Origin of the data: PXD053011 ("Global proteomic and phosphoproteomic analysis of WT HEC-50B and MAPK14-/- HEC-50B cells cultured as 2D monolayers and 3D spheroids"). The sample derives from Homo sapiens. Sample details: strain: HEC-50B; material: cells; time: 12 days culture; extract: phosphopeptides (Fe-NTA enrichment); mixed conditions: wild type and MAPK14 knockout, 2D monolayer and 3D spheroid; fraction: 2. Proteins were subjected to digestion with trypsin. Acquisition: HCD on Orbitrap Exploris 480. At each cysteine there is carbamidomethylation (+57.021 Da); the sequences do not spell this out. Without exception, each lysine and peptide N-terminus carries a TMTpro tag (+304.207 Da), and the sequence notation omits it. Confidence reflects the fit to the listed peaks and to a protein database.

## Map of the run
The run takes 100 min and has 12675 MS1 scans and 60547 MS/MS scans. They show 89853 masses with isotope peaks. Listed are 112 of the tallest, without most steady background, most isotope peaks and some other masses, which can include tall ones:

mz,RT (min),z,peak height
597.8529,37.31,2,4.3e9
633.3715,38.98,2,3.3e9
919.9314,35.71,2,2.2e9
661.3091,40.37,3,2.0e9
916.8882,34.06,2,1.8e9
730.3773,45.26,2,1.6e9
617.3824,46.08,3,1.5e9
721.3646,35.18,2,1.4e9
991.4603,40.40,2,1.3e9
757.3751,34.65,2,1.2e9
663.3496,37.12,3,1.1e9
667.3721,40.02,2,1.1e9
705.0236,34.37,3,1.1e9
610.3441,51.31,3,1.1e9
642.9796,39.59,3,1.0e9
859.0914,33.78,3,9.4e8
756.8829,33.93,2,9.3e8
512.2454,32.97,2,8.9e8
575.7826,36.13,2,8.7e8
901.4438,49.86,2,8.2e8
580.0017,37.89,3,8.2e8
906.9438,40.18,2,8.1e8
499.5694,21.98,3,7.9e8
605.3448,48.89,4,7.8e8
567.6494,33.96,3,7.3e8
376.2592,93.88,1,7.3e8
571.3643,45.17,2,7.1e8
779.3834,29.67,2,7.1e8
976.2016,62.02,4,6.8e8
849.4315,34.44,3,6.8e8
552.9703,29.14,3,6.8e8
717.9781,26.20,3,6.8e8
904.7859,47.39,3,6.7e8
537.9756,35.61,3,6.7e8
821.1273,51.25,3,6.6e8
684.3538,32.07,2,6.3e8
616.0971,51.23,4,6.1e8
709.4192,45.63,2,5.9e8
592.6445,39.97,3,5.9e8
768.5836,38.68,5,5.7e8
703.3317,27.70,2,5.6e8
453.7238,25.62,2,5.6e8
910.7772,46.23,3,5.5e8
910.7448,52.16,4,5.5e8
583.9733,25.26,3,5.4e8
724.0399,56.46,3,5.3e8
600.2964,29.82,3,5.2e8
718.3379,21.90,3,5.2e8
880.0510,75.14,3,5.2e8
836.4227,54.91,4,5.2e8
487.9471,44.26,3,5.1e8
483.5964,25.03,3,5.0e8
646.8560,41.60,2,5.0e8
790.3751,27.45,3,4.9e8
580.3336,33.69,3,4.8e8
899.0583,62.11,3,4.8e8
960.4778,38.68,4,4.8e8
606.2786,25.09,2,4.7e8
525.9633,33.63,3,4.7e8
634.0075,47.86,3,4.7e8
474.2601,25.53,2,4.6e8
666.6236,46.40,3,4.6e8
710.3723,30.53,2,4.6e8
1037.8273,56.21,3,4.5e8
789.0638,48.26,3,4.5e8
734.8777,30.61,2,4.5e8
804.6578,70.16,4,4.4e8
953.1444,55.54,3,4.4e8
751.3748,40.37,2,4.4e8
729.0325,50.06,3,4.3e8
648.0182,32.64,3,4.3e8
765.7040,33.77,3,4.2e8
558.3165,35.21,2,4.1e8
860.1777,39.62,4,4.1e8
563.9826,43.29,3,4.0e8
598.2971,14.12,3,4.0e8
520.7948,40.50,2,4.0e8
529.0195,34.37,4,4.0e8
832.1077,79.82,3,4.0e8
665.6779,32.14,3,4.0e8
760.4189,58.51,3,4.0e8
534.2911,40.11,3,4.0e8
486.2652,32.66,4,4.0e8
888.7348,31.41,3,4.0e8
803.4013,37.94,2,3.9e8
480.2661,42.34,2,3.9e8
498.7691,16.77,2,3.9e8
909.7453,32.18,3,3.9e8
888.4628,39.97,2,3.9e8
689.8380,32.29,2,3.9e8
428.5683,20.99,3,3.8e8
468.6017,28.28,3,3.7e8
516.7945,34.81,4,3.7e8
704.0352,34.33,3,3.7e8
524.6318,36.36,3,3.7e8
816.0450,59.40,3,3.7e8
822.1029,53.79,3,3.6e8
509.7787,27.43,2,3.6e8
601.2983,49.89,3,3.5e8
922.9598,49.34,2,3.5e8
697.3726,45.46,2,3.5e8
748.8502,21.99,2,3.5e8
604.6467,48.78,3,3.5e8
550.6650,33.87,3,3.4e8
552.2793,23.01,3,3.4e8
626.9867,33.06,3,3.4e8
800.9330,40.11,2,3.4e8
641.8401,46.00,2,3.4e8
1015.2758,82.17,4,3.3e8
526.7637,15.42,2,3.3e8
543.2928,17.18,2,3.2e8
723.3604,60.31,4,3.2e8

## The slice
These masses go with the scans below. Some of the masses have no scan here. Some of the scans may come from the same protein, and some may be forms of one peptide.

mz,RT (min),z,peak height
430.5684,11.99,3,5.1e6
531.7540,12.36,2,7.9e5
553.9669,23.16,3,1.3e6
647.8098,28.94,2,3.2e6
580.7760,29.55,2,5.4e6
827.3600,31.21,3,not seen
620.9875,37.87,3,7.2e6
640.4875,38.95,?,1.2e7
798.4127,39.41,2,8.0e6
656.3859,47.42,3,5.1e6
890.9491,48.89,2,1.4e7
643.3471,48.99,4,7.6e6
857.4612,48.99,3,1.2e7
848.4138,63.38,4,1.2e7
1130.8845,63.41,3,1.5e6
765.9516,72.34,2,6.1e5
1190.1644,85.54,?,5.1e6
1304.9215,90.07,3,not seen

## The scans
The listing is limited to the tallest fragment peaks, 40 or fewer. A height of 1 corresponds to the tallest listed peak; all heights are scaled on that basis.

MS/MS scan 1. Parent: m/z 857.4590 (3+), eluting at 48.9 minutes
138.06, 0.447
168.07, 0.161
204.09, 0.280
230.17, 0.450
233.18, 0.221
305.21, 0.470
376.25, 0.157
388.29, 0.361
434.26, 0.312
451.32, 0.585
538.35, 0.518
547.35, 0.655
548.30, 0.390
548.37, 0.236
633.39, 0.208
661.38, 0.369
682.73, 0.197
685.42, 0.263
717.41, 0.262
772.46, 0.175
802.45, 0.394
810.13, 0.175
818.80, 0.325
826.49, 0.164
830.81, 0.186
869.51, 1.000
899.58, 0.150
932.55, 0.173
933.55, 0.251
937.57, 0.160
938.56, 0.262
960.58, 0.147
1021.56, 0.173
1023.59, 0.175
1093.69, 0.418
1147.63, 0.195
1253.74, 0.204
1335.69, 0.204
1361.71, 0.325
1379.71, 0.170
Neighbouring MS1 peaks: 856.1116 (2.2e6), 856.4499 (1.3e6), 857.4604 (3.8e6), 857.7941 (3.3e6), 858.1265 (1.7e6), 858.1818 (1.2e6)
Leading candidate: ENIKPNETS(ph)PSFSK - 85%; ENIKPNET(ph)SPSFSK - 15%
Source protein: Ataxin-2 (ATXN2, Q99700)
Labelled peaks, assuming the first:
- 451.32: y1
- 538.35: y2
- 685.42: y3
- 772.46: y4
- 869.51: y5
- 434.26: b1
- 548.30: b2
- 661.38: b3
- 1093.69: b4
- 547.35: b4²⁺
- 717.41: b7²⁺
- 1379.71: y10-H3PO4
- 802.45: b9-H3PO4²⁺
- 633.39: a3
- 305.21: intact tag

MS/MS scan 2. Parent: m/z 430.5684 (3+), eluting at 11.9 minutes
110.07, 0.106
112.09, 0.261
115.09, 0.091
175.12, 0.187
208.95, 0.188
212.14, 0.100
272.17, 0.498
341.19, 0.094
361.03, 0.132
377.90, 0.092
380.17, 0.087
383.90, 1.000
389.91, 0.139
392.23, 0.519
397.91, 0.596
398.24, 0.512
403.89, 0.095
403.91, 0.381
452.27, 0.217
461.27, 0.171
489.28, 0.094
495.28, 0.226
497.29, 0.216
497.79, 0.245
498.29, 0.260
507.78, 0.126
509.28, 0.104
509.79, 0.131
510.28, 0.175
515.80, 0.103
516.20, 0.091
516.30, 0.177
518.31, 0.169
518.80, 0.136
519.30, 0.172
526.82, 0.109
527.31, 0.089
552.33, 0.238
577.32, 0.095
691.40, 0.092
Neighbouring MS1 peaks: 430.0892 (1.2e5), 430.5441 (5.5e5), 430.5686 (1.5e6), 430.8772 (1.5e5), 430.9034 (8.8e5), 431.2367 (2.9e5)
Leading candidate: HRPRS(ph)PR - 85%; something unlisted - 15%
Source protein: Ataxin-2 (ATXN2, Q99700)
Labelled peaks:
- 175.12: y1
- 272.17: y2
- 341.19: y3-H3PO4
- 497.29: y4-H3PO4
- 397.91: parent-H3PO4³⁺
- 110.07: H immonium
- 112.09: R-NH3 immonium

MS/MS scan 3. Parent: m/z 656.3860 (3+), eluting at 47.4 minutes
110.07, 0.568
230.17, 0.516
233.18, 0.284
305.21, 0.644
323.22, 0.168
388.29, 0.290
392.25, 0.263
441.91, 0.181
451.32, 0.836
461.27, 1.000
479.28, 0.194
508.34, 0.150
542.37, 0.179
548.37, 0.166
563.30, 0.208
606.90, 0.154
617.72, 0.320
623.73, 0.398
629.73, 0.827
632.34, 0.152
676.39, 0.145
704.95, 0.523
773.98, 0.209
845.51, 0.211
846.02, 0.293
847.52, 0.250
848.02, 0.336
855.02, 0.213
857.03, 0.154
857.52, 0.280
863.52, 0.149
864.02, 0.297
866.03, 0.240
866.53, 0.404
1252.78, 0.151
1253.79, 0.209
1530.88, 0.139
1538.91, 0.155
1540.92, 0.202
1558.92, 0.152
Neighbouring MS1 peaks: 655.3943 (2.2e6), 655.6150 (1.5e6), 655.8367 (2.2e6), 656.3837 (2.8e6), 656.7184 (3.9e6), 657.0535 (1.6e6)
Leading candidate: SS(ph)PVESLKK - 98%
Source protein: Eukaryotic translation initiation factor 4E transporter (EIF4ENIF1, Q9NRA8)
Labelled peaks:
- 451.32: y1
- 542.37: y4²⁺
- 606.90: y5²⁺
- 704.95: y7²⁺
- 392.25: b1
- 461.27: b2-H3PO4
- 623.73: parent-H3PO4³⁺
- 305.21: intact tag

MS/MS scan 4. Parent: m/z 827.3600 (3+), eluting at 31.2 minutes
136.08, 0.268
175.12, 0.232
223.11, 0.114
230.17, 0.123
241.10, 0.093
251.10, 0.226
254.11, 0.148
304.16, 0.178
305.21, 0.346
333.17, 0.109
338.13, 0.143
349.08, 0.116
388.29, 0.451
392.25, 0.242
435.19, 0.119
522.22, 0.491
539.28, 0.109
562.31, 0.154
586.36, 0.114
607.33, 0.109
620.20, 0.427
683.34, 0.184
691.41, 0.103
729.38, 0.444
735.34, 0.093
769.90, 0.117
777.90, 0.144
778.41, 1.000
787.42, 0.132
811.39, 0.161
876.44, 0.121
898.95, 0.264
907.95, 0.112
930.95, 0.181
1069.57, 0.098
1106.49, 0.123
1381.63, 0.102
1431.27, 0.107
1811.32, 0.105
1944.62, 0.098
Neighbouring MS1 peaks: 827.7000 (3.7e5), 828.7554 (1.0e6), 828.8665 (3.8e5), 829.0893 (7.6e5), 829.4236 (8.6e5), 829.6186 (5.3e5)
Leading candidate: SM(ox)GSQEDDSGNKPSS(ph)YS - 50%; SM(ox)GSQEDDSGNKPS(ph)SYS - 20%; SM(ox)GSQEDDSGNKPSSYS(ph) - 20%
Source protein: COP9 signalosome complex subunit 3 (COPS3, Q9UNS2)
Labelled peaks, assuming the first:
- 620.20: y5
- 392.25: b1
- 539.28: b2
- 683.34: b4
- 811.39: b5
- 930.95: b12²⁺
- 1106.49: b15²⁺
- 251.10: y2-H2O
- 338.13: y3-H3PO4
- 522.22: y5-H3PO4
- 691.41: int. SGNK
- 136.08: Y immonium
- 305.21: intact tag

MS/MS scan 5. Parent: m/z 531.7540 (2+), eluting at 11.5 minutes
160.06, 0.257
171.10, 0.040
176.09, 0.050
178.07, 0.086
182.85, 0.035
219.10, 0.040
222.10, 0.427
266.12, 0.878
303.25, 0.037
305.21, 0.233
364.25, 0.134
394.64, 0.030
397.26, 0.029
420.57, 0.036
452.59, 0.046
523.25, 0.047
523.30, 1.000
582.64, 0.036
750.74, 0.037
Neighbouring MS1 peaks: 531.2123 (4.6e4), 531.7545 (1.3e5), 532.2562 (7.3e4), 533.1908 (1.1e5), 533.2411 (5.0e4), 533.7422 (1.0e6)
Leading candidate: not identified

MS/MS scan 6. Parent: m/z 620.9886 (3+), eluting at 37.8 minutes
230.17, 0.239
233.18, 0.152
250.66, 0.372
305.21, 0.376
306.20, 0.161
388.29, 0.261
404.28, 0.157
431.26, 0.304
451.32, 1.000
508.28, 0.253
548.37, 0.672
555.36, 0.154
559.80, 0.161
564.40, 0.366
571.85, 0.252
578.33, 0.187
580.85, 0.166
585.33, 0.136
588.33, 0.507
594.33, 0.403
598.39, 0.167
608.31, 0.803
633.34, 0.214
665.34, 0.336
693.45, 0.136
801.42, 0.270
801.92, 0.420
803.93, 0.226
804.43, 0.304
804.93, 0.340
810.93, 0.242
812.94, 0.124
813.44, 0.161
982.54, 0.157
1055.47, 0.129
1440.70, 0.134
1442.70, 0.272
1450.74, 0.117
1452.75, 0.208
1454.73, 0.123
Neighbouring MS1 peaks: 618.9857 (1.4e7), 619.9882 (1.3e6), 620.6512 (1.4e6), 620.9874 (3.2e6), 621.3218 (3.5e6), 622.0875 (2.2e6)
Leading candidate: SSEGPPRMS(ph)PK - 99%
Source protein: Ataxin-2 (ATXN2, Q99700)
Labelled peaks:
- 451.32: y1
- 548.37: y2
- 665.34: b4
- 508.28: b7²⁺
- 578.33: y8-H3PO4²⁺
- 588.33: parent-H3PO4³⁺
- 305.21: intact tag

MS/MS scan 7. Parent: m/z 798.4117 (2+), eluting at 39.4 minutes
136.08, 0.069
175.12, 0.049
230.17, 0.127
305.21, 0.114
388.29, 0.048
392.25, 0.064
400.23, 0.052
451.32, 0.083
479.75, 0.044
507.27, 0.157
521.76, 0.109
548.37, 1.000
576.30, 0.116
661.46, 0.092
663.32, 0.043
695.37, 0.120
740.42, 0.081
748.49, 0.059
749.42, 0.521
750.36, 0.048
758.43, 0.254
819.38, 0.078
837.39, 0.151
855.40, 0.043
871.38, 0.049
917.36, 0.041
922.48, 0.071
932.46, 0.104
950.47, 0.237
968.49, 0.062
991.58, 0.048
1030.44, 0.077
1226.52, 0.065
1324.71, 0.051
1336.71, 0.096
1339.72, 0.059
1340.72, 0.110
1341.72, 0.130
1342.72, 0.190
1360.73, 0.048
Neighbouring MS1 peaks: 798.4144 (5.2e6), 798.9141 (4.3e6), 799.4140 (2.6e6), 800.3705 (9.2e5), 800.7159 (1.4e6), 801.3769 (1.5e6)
Leading candidate: SDS(ph)SSSLPK - 70%; SDSS(ph)SSLPK - 15%; SDSSS(ph)SLPK - 10%
Source protein: Holliday junction recognition protein (HJURP, Q8NCD3)
Labelled peaks, assuming the first:
- 451.32: y1
- 548.37: y2
- 661.46: y3
- 748.49: y4
- 392.25: b1
- 507.27: b2
- 991.58: y7-H3PO4
- 576.30: b3-H3PO4
- 663.32: b4-H3PO4
- 750.36: b5-H3PO4
- 837.39: b6-H3PO4
- 917.36: b6-H2O
- 950.47: b7-H3PO4
- 1030.44: b7-H2O
- 749.42: parent-H3PO4²⁺
- 305.21: intact tag

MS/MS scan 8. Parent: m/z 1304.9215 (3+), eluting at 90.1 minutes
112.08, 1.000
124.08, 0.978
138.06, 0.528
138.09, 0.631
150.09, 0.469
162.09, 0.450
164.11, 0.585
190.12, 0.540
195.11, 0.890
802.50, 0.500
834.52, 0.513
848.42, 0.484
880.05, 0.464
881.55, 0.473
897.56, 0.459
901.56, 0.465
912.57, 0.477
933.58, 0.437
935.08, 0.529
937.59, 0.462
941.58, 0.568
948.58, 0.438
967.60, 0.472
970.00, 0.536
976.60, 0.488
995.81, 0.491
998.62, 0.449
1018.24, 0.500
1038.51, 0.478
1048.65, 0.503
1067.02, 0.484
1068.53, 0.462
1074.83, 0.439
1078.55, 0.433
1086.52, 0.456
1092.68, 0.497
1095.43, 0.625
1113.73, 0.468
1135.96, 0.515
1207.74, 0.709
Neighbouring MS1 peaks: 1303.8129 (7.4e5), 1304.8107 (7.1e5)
Leading candidate: QNSPRM(ox)GQPGSGSMPSRSTSHTSDFNPN(deam)SGSDQR - 15%; QN(deam)SPRM(ox)GQPGSGSMPSRSTSHTSDFNPNSGSDQR - 10%; QNSPRM(ox)GQPGSGSMPSRSTSHTSDFNPNSGSDQ(deam)R - 10%; QNSPRM(ox)GQPGSGSMPSRSTSHTSDFNPNSGSDQR with an M+1 precursor - 5%; something unlisted - 60%
Source protein: Ataxin-2 (ATXN2, Q99700), if the peptide is right
Labelled peaks, assuming the first:
- 1038.51: b17²⁺

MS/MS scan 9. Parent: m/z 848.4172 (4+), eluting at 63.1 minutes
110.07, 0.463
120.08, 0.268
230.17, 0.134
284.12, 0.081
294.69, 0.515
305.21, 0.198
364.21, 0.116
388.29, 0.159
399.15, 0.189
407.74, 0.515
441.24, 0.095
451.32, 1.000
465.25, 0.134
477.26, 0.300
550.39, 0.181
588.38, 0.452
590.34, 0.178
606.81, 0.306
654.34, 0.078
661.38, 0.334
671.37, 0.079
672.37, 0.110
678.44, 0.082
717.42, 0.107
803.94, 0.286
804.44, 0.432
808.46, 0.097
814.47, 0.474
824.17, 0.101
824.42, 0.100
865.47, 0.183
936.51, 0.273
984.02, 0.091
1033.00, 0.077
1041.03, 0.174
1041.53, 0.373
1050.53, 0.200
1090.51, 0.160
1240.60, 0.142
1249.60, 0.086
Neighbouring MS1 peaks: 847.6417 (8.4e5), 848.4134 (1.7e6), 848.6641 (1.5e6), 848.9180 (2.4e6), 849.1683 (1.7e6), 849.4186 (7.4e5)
Leading candidate: GDLAFGAPGPRPPS(ph)PFDDPADDPEHK - 99%
Source protein: Mediator of RNA polymerase II transcription subunit 12 (MED12, Q93074)
Labelled peaks:
- 451.32: y1
- 588.38: y2
- 294.69: y2²⁺
- 717.42: y3
- 814.47: y4
- 407.74: y4²⁺
- 465.25: y5²⁺
- 606.81: y8²⁺
- 477.26: b2
- 590.34: b3
- 661.38: b4
- 808.46: b5
- 865.47: b6
- 936.51: b7
- 672.37: b11²⁺
- 803.94: b14-H3PO4²⁺
- 1041.03: b18-H3PO4²⁺
- 284.12: int. DPA
- 399.15: int. DDPA
- 110.07: H immonium
- 120.08: F immonium
- 305.21: intact tag
- 804.44: b14-H3PO4²⁺ M+1
- 1041.53: b18-H3PO4²⁺ M+1

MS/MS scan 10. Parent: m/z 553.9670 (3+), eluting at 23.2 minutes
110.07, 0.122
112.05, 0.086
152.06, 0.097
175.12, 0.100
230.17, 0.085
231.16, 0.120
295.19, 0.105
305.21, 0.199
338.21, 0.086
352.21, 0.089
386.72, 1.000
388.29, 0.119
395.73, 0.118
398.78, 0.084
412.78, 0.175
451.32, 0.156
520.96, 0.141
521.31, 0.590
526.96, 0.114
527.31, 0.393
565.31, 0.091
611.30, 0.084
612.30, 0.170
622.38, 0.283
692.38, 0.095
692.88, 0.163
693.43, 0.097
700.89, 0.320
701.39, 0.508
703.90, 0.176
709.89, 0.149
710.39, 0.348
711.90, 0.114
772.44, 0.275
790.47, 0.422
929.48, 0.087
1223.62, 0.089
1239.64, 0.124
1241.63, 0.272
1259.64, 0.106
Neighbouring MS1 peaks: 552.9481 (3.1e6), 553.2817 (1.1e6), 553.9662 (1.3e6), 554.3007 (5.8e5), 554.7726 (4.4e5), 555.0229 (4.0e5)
Leading candidate: RQNS(ph)PAGNK - 99%
Source protein: Ataxin-2 (ATXN2, Q99700)
Labelled peaks:
- 451.32: y1
- 622.38: y3
- 790.47: y5
- 231.16: b1²⁺
- 295.19: b2²⁺
- 352.21: b3²⁺
- 772.44: b4-H3PO4
- 386.72: b4-H3PO4²⁺
- 521.31: parent-H3PO4³⁺
- 305.21: intact tag

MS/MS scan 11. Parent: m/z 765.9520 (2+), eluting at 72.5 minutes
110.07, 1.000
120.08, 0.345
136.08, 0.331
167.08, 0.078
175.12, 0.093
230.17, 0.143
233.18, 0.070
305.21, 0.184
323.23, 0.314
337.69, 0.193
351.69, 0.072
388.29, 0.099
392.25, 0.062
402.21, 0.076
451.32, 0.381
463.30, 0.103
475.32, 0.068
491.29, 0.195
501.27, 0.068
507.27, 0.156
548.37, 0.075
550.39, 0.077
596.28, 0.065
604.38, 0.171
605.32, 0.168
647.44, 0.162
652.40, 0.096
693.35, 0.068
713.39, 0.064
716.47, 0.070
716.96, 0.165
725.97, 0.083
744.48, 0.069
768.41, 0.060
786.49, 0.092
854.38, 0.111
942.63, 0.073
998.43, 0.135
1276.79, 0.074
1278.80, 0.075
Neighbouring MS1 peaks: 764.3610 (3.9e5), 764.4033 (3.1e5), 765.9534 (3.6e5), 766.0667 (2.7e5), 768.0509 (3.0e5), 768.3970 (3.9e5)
Leading candidate: WLIS(ph)PVK - 99%
Source protein: Holliday junction recognition protein (HJURP, Q8NCD3)
Labelled peaks:
- 451.32: y1
- 550.39: y2
- 647.44: y3
- 491.29: b1
- 604.38: b2
- 716.47: y4-H3PO4
- 942.63: y6-H3PO4
- 786.49: b4-H3PO4
- 463.30: a1
- 716.96: parent-H3PO4²⁺
- 305.21: intact tag

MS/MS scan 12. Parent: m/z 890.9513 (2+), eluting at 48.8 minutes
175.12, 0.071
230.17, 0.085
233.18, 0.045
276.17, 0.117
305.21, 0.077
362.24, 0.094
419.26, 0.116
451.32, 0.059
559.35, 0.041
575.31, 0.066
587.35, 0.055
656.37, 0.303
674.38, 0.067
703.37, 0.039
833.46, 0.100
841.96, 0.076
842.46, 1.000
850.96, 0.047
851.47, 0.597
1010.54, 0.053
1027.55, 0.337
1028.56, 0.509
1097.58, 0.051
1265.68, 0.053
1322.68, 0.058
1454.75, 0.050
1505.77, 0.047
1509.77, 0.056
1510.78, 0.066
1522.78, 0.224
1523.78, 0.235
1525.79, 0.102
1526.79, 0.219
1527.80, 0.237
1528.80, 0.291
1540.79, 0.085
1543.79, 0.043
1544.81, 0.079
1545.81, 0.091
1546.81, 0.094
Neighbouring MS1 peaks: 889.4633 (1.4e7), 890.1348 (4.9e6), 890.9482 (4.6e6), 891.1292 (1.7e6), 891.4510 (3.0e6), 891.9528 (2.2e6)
Leading candidate: GGPAS(ph)PGGLQGLETR - 99%
Source protein: Holliday junction recognition protein (HJURP, Q8NCD3)
Labelled peaks:
- 175.12: y1
- 276.17: y2
- 575.31: y5
- 703.37: y6
- 1027.55: y10
- 362.24: b1
- 419.26: b2
- 587.35: b4
- 656.37: b5-H3PO4
- 559.35: a4
- 841.96: parent-H3PO4²⁺
- 305.21: intact tag

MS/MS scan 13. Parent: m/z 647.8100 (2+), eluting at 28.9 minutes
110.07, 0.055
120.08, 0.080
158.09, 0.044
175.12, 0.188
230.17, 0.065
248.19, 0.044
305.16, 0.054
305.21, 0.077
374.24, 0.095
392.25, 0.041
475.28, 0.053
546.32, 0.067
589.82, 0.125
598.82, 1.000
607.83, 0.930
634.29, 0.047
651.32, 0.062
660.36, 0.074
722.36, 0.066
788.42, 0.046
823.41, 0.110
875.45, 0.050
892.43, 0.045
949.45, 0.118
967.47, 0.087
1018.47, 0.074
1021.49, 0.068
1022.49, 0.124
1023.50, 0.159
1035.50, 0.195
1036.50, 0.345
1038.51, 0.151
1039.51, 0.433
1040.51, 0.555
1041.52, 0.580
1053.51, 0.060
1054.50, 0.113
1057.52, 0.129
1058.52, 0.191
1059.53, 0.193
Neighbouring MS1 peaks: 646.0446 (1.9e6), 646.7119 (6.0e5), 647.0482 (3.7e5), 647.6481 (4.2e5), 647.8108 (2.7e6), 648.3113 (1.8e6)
Leading candidate: S(ph)TANQSFR - 75%; ST(ph)ANQSFR - 25%
Source protein: Rho-associated protein kinase 1 (ROCK1, Q13464)
Labelled peaks, assuming the first:
- 175.12: y1
- 651.32: y5
- 722.36: y6
- 823.41: y7
- 158.09: y1-NH3
- 305.16: y2-NH3
- 634.29: y5-NH3
- 475.28: b2-H3PO4
- 546.32: b3-H3PO4
- 660.36: b4-H3PO4
- 788.42: b5-H3PO4
- 875.45: b6-H3PO4
- 598.82: parent-H3PO4²⁺
- 120.08: F immonium
- 305.21: intact tag

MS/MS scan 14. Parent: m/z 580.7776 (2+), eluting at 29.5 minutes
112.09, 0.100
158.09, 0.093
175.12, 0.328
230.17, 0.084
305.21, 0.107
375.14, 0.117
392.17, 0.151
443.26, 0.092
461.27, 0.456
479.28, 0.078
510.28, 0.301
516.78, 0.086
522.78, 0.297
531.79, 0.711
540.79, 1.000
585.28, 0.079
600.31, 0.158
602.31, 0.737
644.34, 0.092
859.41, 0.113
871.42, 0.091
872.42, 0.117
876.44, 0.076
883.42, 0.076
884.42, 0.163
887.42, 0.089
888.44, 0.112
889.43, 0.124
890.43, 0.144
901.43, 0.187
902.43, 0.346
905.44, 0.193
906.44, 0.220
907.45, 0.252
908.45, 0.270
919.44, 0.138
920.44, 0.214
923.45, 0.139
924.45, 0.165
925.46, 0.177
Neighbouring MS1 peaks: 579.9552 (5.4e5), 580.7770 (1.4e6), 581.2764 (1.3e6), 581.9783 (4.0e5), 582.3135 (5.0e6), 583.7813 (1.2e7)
Leading candidate: SS(ph)PLGCR - 85%; S(ph)SPLGCR - 15%
Source protein: Holliday junction recognition protein (HJURP, Q8NCD3)
Labelled peaks, assuming the first:
- 175.12: y1
- 392.17: y3
- 602.31: y5
- 158.09: y1-NH3
- 375.14: y3-NH3
- 585.28: y5-NH3
- 461.27: b2-H3PO4
- 531.79: parent-H3PO4²⁺
- 112.09: R-NH3 immonium
- 305.21: intact tag

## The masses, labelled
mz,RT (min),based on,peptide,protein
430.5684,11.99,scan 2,HRPRS(ph)PR,ATXN2
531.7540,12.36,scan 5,unknown,-
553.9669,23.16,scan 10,RQNS(ph)PAGNK,ATXN2
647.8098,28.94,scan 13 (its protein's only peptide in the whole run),S(ph)TANQSFR (site uncertain),ROCK1 (rests on one peptide)
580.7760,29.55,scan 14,SS(ph)PLGCR (site uncertain),HJURP
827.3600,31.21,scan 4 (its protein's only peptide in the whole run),SM(ox)GSQEDDSGNKPSS(ph)YS (site uncertain),COPS3 (rests on one peptide)
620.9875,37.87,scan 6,SSEGPPRMS(ph)PK,ATXN2
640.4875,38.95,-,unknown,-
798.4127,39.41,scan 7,SDS(ph)SSSLPK (site uncertain),HJURP
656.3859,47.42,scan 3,SS(ph)PVESLKK,EIF4ENIF1
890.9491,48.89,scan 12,GGPAS(ph)PGGLQGLETR,HJURP
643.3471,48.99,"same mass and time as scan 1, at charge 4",ENIKPNETS(ph)PSFSK (site uncertain),ATXN2
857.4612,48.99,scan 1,ENIKPNETS(ph)PSFSK (site uncertain),ATXN2
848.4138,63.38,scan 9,GDLAFGAPGPRPPS(ph)PFDDPADDPEHK,MED12
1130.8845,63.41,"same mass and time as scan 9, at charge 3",GDLAFGAPGPRPPS(ph)PFDDPADDPEHK,MED12
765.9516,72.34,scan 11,WLIS(ph)PVK,HJURP
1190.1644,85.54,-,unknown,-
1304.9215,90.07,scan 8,QNSPRM(ox)GQPGSGSMPSRSTSHTSDFNPN(deam)SGSDQR (only a guess),"ATXN2, if the peptide is right"

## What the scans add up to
- Scans 1, 2, 6 and 10: 4 peptides of Ataxin-2 (ATXN2, Q99700). These scans cover residues 616-626, 688-694 and 755-777 of its 1313 residues. Scan 8 may belong here too.
- Scans 7, 11, 12 and 14: 4 peptides of Holliday junction recognition protein (HJURP, Q8NCD3). These scans cover residues 409-415, 469-483, 518-526 and 641-647 of its 748 residues.